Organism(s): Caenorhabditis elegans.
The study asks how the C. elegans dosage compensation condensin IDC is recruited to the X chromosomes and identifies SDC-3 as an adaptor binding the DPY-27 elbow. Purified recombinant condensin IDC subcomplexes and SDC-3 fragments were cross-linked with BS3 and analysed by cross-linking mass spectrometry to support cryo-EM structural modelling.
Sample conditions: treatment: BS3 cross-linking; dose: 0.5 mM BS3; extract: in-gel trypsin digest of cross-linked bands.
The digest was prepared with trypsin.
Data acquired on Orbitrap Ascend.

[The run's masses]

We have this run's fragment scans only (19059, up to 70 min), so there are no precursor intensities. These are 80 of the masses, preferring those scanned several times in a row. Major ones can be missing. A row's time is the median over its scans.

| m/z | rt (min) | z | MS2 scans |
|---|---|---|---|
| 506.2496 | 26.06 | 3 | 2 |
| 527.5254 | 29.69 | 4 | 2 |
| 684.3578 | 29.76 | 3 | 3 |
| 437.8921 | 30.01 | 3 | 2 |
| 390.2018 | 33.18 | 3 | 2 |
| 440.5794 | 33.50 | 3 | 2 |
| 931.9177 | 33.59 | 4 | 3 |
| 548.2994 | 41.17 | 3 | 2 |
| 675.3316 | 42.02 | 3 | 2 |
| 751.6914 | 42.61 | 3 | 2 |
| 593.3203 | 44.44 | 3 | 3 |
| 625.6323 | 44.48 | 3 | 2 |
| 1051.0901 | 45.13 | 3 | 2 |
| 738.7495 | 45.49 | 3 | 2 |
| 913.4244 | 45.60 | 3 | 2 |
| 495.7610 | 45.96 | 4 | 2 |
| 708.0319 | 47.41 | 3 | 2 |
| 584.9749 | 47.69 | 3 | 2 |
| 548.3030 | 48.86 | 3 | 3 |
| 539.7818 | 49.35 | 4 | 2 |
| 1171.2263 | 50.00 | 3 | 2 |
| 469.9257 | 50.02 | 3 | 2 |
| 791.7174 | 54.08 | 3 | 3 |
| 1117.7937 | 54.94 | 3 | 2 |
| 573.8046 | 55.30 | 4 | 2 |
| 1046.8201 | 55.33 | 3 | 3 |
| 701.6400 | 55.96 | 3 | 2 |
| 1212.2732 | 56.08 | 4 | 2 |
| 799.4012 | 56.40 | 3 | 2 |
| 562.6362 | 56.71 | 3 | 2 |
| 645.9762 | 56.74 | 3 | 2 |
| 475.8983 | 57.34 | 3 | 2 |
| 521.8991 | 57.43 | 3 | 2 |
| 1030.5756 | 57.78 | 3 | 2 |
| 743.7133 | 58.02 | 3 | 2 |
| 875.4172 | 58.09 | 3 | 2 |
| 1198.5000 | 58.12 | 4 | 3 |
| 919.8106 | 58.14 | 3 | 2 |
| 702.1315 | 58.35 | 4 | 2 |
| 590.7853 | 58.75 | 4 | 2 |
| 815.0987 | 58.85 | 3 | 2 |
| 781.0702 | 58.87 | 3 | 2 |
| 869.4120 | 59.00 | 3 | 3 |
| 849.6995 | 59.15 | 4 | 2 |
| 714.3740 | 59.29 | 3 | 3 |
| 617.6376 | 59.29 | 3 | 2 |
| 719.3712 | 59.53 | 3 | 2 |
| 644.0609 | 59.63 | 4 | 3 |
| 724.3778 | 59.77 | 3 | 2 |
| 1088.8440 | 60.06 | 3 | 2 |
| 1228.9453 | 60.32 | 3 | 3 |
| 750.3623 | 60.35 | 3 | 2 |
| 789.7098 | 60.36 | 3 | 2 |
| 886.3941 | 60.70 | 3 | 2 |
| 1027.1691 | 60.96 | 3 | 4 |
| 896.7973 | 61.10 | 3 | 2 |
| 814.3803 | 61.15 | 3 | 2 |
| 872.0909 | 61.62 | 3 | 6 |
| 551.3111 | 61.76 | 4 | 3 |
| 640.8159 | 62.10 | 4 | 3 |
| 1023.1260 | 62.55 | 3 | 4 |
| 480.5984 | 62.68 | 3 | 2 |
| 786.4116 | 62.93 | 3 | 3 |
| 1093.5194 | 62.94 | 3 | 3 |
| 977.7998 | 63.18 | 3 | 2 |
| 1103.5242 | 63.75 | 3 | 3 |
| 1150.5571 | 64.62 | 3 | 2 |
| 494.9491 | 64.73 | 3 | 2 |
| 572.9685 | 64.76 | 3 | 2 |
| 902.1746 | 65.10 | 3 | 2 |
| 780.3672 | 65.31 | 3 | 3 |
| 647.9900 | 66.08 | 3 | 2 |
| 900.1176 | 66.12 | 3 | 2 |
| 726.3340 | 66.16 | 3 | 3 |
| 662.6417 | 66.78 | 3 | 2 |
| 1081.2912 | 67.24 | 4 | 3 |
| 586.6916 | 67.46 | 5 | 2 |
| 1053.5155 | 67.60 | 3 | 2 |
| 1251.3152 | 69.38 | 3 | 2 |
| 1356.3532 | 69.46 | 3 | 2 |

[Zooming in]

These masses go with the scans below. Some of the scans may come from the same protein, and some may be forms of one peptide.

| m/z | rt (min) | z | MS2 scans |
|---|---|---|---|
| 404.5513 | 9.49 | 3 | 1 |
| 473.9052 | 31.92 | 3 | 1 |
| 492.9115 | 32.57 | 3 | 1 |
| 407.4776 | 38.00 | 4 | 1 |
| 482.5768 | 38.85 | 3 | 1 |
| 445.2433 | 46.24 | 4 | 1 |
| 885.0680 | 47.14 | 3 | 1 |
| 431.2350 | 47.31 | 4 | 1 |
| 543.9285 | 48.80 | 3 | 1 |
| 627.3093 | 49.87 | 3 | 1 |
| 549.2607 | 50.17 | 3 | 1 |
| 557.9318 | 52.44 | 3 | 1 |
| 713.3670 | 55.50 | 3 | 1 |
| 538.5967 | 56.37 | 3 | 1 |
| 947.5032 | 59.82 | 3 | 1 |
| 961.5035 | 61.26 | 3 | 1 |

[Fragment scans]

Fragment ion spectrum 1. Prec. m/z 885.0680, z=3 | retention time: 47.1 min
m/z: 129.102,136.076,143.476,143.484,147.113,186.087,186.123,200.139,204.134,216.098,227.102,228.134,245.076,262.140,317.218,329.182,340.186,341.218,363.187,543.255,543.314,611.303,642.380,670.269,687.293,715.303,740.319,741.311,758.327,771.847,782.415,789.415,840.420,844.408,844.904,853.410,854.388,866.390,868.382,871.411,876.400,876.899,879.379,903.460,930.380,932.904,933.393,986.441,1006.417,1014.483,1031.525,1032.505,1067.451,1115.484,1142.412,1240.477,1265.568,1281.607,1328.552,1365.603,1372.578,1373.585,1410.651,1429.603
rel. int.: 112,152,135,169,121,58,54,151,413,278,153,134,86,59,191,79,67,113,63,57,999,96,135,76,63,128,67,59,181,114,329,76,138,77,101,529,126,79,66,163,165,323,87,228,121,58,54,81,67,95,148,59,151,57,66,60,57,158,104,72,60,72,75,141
Best candidate: SQLDENAIDEQESYQNM(ox)VPEIGK 75%
Assigned peaks: 129.102: y1-H2O, 136.076: immonium Y, 147.113: y1, 186.087: internal NA, 186.123: y2-H2O, 204.134: y2, 216.098: b2, 227.102: internal PE, 245.076: internal DE, 317.218: y3, 329.182: b3, 340.186: internal PEI, 543.314: y5, 642.380: y6, 670.269: b6-NH3, 687.293: b6, 740.319: b7-H2O, 741.311: b7-NH3, 758.327: b7, 789.415: y7, 853.410: b8-H2O, 854.388: b8-NH3, 871.411: b8, 879.379: p-NH3+++, 903.460: y8, 986.441: b9, 1014.483: y9-NH3, 1031.525: y9, 1115.484: b10, 1281.607: y11, 1372.578: b12, 1373.585: b12 isotope, 1410.651: y12

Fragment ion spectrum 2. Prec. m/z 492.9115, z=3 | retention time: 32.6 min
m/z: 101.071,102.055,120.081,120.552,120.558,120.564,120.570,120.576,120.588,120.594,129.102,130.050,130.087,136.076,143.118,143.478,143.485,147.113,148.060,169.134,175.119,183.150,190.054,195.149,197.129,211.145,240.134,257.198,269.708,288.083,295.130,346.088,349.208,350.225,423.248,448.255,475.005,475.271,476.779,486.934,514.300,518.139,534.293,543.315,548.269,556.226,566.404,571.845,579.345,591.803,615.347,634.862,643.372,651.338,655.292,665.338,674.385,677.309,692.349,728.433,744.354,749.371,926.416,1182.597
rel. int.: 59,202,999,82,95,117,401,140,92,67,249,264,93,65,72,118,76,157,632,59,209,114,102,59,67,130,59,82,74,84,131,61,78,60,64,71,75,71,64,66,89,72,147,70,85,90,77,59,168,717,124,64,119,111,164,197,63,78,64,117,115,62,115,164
Best candidate: KKPIVVD(cam)DDDFE 35% or KKPIVVDD(cam)DDFE 30% or KKPIVVDDD(cam)DFE 5%
Same sequence; the site is what is uncertain.
Assigned peaks, assuming the first: 102.055: immonium E, 120.081: immonium F, 120.588: b2-NH3++, 129.102: b2++, 130.050: y1-H2O, 148.060: y1, 183.150: internal PI-CO, 211.145: internal PI, 257.198: b2, 288.083: internal D(cam)D, 295.130: y2, 346.088: internal DDD, 476.779: b8++, 518.139: internal D(cam)DDD, 534.293: b9++, 566.404: b5, 591.803: b10++, 665.338: b11++, 1182.597: b10

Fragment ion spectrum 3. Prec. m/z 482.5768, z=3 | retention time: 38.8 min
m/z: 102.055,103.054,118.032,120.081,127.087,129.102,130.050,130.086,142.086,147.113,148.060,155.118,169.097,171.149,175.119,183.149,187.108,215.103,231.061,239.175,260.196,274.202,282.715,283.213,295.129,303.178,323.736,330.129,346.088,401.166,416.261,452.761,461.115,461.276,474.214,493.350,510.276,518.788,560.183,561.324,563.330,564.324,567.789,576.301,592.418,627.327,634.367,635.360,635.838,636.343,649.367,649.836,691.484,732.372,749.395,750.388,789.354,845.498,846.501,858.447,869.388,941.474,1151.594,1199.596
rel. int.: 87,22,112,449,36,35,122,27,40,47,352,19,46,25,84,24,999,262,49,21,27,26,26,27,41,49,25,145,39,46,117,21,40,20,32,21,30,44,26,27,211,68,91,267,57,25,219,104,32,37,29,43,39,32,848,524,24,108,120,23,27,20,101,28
Best candidate: (+26)-KKPIVVDDDDFE 85%
Assigned peaks: 102.055: immonium E, 120.081: immonium F, 130.050: y1-H2O, 148.060: y1, 155.118: b1, 283.213: b2, 295.129: y2, 330.129: internal VDD, 346.088: internal DDD, 452.761: b8-NH3++, 461.115: internal DDDD, 461.276: b8++, 493.350: b4, 510.276: b9-NH3++, 518.788: b9++, 567.789: b10-NH3++, 576.301: b10++, 592.418: b5, 649.836: b11++, 691.484: b6, 1151.594: b10

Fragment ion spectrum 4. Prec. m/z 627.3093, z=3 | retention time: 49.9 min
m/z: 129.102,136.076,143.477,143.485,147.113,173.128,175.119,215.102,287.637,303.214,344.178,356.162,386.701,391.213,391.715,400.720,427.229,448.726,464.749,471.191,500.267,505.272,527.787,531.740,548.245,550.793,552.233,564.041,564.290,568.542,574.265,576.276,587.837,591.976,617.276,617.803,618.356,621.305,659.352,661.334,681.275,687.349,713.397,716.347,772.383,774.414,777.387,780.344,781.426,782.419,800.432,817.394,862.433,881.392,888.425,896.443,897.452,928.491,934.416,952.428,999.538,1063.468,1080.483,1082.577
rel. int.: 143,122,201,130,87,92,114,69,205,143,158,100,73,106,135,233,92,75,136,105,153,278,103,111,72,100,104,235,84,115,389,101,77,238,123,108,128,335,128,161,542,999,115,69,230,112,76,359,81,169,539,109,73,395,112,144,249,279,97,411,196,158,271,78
Best candidate: none found

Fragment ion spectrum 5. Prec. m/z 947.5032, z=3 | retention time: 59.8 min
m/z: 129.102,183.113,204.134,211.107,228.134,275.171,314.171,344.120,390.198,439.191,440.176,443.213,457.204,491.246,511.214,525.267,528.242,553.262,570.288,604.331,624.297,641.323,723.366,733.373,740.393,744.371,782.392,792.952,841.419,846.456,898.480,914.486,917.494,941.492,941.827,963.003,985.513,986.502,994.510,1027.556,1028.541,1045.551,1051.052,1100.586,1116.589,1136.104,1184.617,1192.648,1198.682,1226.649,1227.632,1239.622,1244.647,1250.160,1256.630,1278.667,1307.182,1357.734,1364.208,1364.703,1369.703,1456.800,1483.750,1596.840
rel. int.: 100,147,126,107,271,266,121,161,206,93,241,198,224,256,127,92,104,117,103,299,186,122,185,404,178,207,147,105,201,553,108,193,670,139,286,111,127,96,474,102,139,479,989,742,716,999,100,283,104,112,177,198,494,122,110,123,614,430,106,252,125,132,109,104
Best candidate: LNGGDIAVLC(cam)QDKVLQAQALELTDAGK 99%
Assigned peaks: 129.102: y1-H2O, 204.134: y2, 211.107: b2-NH3, 228.134: b2, 275.171: y3, 314.171: internal ALE, 344.120: internal NGGD, 390.198: y4, 439.191: b5-H2O, 440.176: b5-NH3, 457.204: b5, 491.246: y5, 553.262: b6-NH3, 570.288: b6, 604.331: y6, 624.297: b7-NH3, 641.323: b7, 723.366: b8-NH3, 733.373: y7, 740.393: b8, 792.952: y15++, 846.456: y8, 898.480: b17++, 914.486: y17++, 917.494: y9, 941.492: p-H2O+++, 941.827: p-NH3+++, 985.513: y18-H2O++, 994.510: y18++, 1045.551: y10, 1051.052: y19++, 1100.586: y20++, 1116.589: y11, 1136.104: y21++, 1192.648: y22++, 1227.632: y12-NH3, 1244.647: y12, 1250.160: y23++, 1278.667: y24++, 1307.182: y25++, 1357.734: y13, 1364.208: y26++, 1364.703: y26++ isotope, 1456.800: y14, 1483.750: b14, 1596.840: b15

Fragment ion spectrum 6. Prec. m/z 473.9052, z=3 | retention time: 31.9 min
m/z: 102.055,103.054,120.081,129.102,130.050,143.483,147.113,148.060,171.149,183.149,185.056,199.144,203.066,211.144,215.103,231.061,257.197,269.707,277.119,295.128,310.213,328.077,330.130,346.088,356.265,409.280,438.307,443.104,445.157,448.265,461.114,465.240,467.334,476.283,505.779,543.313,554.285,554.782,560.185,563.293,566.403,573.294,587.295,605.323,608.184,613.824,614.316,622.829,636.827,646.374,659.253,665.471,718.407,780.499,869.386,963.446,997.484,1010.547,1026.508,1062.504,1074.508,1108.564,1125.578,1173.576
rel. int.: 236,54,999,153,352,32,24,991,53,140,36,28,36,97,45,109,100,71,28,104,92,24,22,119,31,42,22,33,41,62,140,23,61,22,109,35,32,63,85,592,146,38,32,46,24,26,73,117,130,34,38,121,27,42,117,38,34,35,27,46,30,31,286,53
Against scan 3, this peptide measures about 26.01 Da lighter. Recurring here: scan 3's y1 and y2. Shifted by that mass, divided by the ion's charge: that scan's b2 to 257.197, b4 to 467.334, b5 to 566.403, b6 to 665.471, b8++ to 448.265.
Best candidate: KKPIVVDDDDFE 99%
Assigned peaks: 102.055: immonium E, 120.081: immonium F, 129.102: b2++, 130.050: y1-H2O, 148.060: y1, 171.149: internal VV-CO, 183.149: internal PI-CO, 199.144: internal VV, 203.066: internal DD-CO, 211.144: internal PI, 215.103: internal VD, 231.061: internal DD, 257.197: b2, 277.119: y2-H2O, 295.128: y2, 310.213: internal PIV, 330.130: internal VDD, 346.088: internal DDD, 409.280: internal PIVV, 438.307: internal KPIV, 445.157: internal VDDD, 448.265: b8++, 461.114: internal DDDD, 467.334: b4, 505.779: b9++, 554.285: b10-H2O++, 554.782: b10-NH3++, 563.293: b10++, 566.403: b5, 636.827: b11++, 665.471: b6, 780.499: b7, 1010.547: b9, 1125.578: b10

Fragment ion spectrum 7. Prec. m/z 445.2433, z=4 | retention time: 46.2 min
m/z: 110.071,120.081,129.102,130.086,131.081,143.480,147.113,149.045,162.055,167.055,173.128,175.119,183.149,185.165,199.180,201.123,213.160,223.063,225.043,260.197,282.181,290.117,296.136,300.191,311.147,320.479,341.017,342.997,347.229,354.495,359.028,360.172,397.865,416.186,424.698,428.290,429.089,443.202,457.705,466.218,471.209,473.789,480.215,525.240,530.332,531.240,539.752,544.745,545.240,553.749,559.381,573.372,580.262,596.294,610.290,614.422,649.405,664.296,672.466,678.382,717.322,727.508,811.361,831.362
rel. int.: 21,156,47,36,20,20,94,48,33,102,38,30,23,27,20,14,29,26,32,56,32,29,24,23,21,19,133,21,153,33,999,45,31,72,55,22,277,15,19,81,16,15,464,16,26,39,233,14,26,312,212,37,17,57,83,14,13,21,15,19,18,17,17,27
Best candidate: (cam)-THFHHNQFIIVSLK 50% or TH(cam)FHHNQFIIVSLK 20%
Same sequence; the site is what is uncertain.
Assigned peaks, assuming the first: 110.071: immonium H, 120.081: immonium F, 129.102: y1-H2O, 130.086: y1-NH3, 131.081: a1, 147.113: y1, 173.128: internal SL-CO, 185.165: internal IV-CO, 201.123: internal SL, 213.160: internal IV, 260.197: y2, 282.181: internal IVS-H2O, 296.136: b2, 300.191: internal IVS, 320.479: b7+++, 347.229: y3, 416.186: b6++, 428.290: y4-H2O, 443.202: b3, 471.209: b7-H2O++, 480.215: b7++, 544.745: b8-H2O++, 545.240: b8-NH3++, 553.749: b8++, 559.381: y5, 580.262: b4, 610.290: b9++, 672.466: y6, 717.322: b5, 831.362: b6

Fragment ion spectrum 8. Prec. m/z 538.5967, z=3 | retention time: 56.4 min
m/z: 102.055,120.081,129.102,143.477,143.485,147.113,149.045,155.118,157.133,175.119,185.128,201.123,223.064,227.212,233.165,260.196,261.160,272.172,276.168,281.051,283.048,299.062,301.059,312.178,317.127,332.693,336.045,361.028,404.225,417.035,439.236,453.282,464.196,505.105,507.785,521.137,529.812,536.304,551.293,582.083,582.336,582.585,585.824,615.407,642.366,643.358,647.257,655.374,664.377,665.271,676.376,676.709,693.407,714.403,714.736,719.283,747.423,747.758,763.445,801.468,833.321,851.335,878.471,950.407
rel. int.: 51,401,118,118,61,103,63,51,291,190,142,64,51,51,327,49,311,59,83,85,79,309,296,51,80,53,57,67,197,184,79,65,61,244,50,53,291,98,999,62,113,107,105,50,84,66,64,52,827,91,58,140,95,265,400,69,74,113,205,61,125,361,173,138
Best candidate: QGMFSNADVLFQTR 99%
Assigned peaks: 120.081: immonium F, 175.119: y1, 233.165: internal LF-CO, 261.160: internal LF, 276.168: y2, 317.127: b3, 332.693: y5++, 404.225: y3, 464.196: b4, 551.293: y4, 647.257: b6-H2O, 664.377: y5, 665.271: b6, 719.283: b7-NH3, 763.445: y6, 833.321: b8-H2O, 851.335: b8, 878.471: y7, 950.407: b9

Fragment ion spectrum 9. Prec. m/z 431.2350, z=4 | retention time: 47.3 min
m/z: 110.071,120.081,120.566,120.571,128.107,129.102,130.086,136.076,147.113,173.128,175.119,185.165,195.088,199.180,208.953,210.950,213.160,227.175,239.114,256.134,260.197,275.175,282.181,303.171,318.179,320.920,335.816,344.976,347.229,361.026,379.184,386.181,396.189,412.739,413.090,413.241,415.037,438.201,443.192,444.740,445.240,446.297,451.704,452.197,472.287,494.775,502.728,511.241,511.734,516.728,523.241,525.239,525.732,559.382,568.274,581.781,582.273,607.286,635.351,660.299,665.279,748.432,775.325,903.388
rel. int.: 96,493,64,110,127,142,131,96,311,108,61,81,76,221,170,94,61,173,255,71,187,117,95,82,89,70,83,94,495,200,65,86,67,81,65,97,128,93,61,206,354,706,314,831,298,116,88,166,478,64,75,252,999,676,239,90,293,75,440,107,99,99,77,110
Best candidate: THFHHN(deam)QFIIVSLK 85% or THFHHNQ(deam)FIIVSLK 10%
Same sequence; the site is what is uncertain.
Assigned peaks, assuming the first: 110.071: immonium H, 120.081: immonium F, 129.102: y1-H2O, 130.086: y1-NH3, 147.113: y1, 185.165: internal IV-CO, 199.180: internal II-CO, 213.160: internal IV, 227.175: internal II, 239.114: b2, 260.197: y2, 347.229: y3, 386.181: b3, 443.192: b7-H2O++, 446.297: y4, 452.197: b7++, 516.728: b8-H2O++, 523.241: b4, 525.732: b8++, 559.382: y5, 582.273: b9++, 660.299: b5, 775.325: b6, 903.388: b7

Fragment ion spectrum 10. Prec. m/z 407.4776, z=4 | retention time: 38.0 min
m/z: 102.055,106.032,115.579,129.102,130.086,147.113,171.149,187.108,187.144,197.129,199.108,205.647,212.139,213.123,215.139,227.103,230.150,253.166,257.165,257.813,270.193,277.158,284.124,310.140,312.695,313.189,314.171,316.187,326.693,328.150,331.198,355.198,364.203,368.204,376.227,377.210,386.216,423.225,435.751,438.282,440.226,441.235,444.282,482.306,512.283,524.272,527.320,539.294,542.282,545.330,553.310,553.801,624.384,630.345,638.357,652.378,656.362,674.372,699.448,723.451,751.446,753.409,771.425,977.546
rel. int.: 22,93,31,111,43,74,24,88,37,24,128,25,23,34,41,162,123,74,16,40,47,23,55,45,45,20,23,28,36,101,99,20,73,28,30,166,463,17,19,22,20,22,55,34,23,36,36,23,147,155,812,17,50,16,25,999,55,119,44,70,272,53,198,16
Best candidate: unknown

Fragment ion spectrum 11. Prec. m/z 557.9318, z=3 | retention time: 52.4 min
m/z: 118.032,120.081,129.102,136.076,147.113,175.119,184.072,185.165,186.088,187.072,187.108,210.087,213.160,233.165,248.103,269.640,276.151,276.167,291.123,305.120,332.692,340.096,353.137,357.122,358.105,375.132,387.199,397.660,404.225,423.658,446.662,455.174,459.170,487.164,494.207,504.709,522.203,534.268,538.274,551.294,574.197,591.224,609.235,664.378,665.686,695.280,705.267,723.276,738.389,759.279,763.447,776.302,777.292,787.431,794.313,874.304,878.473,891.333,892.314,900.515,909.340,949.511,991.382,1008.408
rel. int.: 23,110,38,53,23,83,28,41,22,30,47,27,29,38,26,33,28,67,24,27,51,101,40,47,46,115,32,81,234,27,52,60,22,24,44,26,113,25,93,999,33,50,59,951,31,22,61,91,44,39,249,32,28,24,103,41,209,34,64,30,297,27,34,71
Compared with scan 8, this peptide measures about 58.01 Da heavier. Shared peaks include scan 8's y1, y2, y3, y4, y5, y5++, y6 and y7. Shifted by that mass: that scan's b3 to 375.132, b4 to 522.203, b6 to 723.276, b8 to 909.340, b9 to 1008.408.
Best candidate: (ac)-QGM(ox)FSNADVLFQTR 80%
Assigned peaks: 120.081: immonium F, 175.119: y1, 185.165: internal VL-CO, 186.088: internal NA, 187.072: internal AD, 210.087: b2-H2O, 213.160: internal VL, 276.151: y4++, 276.167: y2, 332.692: y5++, 357.122: b3-H2O, 358.105: b3-NH3, 375.132: b3, 387.199: y3-NH3, 404.225: y3, 494.207: a4, 522.203: b4, 534.268: y4-NH3, 551.294: y4, 591.224: b5-H2O, 609.235: b5, 664.378: y5, 695.280: a6, 705.267: b6-H2O, 723.276: b6, 763.447: y6, 776.302: b7-H2O, 777.292: b7-NH3, 794.313: b7, 878.473: y7, 891.333: b8-H2O, 892.314: b8-NH3, 909.340: b8, 949.511: y8, 991.382: b9-NH3, 1008.408: b9

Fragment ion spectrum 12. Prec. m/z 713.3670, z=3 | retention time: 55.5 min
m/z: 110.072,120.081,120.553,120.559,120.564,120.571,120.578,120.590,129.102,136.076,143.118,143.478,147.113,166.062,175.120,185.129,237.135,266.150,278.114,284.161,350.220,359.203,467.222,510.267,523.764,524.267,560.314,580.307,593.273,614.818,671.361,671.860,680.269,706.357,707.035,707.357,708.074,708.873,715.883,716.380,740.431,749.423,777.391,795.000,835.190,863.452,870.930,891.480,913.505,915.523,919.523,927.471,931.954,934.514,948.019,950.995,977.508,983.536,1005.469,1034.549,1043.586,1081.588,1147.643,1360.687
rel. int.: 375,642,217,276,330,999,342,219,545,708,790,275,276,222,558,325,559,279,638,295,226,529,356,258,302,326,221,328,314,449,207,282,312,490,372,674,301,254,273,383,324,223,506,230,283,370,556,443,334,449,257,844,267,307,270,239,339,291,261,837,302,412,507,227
Best candidate: no confident match

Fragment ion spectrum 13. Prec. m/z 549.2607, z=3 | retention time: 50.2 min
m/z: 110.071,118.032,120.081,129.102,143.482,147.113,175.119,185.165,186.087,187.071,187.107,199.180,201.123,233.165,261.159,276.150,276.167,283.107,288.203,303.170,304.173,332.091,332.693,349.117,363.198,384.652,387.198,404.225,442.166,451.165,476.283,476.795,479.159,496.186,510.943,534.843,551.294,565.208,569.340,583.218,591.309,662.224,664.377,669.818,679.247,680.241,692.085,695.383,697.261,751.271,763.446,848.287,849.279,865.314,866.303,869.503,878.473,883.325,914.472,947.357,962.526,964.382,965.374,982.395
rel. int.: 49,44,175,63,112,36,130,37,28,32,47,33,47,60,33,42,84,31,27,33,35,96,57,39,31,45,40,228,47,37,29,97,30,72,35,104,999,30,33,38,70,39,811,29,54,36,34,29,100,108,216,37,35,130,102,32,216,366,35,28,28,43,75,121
Compared with scan 8, this peptide measures about 31.99 Da heavier. Shared peaks include scan 8's y1, y2, y3, y4, y5, y5++, y6 and y7. Moved by the same mass: scan 8's b3 to 349.117, b4 to 496.186, b6 to 697.261, b8 to 883.325, b9 to 982.395.
Best candidate: QGM(diox)FSNADVLFQTR 90%
Assigned peaks: 120.081: immonium F, 175.119: y1, 186.087: b2, 187.071: internal AD, 233.165: internal LF-CO, 261.159: internal LF, 276.150: y4++, 276.167: y2, 332.091: b3-NH3, 332.693: y5++, 349.117: b3, 387.198: y3-NH3, 404.225: y3, 479.159: b4-NH3, 496.186: b4, 551.294: y4, 565.208: b5-H2O, 583.218: b5, 664.377: y5, 679.247: b6-H2O, 680.241: b6-NH3, 697.261: b6, 751.271: b7-NH3, 763.446: y6, 865.314: b8-H2O, 866.303: b8-NH3, 878.473: y7, 883.325: b8, 964.382: b9-H2O, 965.374: b9-NH3, 982.395: b9

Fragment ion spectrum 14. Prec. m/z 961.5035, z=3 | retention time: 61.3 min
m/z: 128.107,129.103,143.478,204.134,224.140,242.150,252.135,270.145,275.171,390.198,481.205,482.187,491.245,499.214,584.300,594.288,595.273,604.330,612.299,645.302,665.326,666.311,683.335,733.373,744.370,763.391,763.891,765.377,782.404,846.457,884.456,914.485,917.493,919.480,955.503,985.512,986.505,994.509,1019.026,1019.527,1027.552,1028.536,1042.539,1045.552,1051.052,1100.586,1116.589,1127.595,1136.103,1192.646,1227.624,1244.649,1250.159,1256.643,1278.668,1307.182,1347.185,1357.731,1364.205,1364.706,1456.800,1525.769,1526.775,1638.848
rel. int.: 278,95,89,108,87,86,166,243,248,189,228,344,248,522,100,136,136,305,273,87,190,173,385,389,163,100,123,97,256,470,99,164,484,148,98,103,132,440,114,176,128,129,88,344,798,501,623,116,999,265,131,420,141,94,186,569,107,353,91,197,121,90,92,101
Best candidate: none found

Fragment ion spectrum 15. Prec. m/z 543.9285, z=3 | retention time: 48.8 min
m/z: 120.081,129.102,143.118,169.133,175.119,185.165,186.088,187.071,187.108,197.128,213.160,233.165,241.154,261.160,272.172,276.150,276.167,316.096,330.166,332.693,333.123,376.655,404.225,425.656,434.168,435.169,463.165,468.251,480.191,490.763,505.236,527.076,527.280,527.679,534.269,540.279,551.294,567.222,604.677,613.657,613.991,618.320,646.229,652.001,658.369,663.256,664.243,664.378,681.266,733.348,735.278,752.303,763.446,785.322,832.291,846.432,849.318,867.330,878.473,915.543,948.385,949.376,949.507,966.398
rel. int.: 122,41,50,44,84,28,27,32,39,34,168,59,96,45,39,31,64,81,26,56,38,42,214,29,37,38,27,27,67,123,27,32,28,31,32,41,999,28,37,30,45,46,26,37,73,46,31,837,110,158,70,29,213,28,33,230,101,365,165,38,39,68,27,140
Relative to scan 8, this peptide measures about 16.00 Da heavier. Shared peaks include scan 8's y1, y2, y3, y4, y5, y5++, y6 and y7. Moved by the same mass: scan 8's b3 to 333.123, b4 to 480.191, b6 to 681.266, b8 to 867.330, b9 to 966.398.
Best candidate: QGM(ox)FSNADVLFQTR 99%
Assigned peaks: 120.081: immonium F, 175.119: y1, 185.165: internal VL-CO, 186.088: b2, 187.071: internal AD, 213.160: internal VL, 233.165: internal LF-CO, 261.160: internal LF, 276.150: y4++, 276.167: y2, 316.096: b3-NH3, 332.693: y5++, 333.123: b3, 404.225: y3, 463.165: b4-NH3, 480.191: b4, 534.269: y4-NH3, 551.294: y4, 567.222: b5, 663.256: b6-H2O, 664.243: b6-NH3, 664.378: y5, 681.266: b6, 735.278: b7-NH3, 752.303: b7, 763.446: y6, 849.318: b8-H2O, 867.330: b8, 878.473: y7, 948.385: b9-H2O, 949.376: b9-NH3, 949.507: y8, 966.398: b9

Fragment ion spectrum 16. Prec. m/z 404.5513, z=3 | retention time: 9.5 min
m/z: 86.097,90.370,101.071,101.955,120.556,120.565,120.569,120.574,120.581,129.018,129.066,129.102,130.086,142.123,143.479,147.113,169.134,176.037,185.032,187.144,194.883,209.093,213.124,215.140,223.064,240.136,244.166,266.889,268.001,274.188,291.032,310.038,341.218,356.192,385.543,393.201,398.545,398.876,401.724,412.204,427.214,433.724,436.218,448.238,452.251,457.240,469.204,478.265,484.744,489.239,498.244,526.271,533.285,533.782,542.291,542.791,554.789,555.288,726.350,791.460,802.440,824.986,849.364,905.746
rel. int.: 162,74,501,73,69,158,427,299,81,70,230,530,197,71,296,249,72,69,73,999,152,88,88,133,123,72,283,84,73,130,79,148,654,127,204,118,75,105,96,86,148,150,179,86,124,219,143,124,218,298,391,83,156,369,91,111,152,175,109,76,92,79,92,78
Best candidate: GAQKNDKEPPK 95%
Assigned peaks: 101.071: a2, 129.066: b2, 129.102: y1-H2O, 130.086: y1-NH3, 147.113: y1, 244.166: y2, 341.218: y3, 385.543: y10+++, 398.545: p-H2O+++, 398.876: p-NH3+++, 427.214: b8-H2O++, 436.218: b8++, 452.251: y4-H2O, 478.265: y8++, 484.744: b9++, 533.285: y9-H2O++, 533.782: y9-NH3++, 542.291: y9++, 542.791: y9++ isotope

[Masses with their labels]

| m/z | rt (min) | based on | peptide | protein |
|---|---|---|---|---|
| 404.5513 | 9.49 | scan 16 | GAQKNDKEPPK | mix-1 |
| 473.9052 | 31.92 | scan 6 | KKPIVVDDDDFE | mix-1 |
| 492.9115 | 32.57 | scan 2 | KKPIVVD(cam)DDDFE (only a guess) | mix-1, if the peptide is right |
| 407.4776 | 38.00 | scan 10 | not assigned | - |
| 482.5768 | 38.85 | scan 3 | (+26)-KKPIVVDDDDFE | mix-1 |
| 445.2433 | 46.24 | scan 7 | (cam)-THFHHNQFIIVSLK (uncertain) | mix-1, if the peptide is right |
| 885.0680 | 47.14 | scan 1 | SQLDENAIDEQESYQNM(ox)VPEIGK (uncertain) | - |
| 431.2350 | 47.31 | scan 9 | THFHHN(deam)QFIIVSLK (site uncertain) | mix-1 |
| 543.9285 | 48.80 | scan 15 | QGM(ox)FSNADVLFQTR | mix-1 |
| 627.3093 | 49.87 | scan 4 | not assigned | - |
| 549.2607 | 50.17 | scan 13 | QGM(diox)FSNADVLFQTR | mix-1 |
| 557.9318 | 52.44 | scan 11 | (ac)-QGM(ox)FSNADVLFQTR (uncertain) | mix-1, if the peptide is right |
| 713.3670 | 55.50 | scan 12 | not assigned | - |
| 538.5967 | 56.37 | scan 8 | QGMFSNADVLFQTR | mix-1 |
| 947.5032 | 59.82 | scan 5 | LNGGDIAVLC(cam)QDKVLQAQALELTDAGK | mix-1 |
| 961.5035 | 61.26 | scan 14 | not assigned | - |

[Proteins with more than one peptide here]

- Scans 3, 5, 6, 8, 9, 13, 15 and 16: 5 peptides of Mitotic chromosome and X-chromosome-associated protein mix-1 (mix-1, Q09591). These scans cover residues 1148-1175, 1186-1212 and 1222-1244 of its 1244 residues. Scans 2, 7 and 11 may belong here too.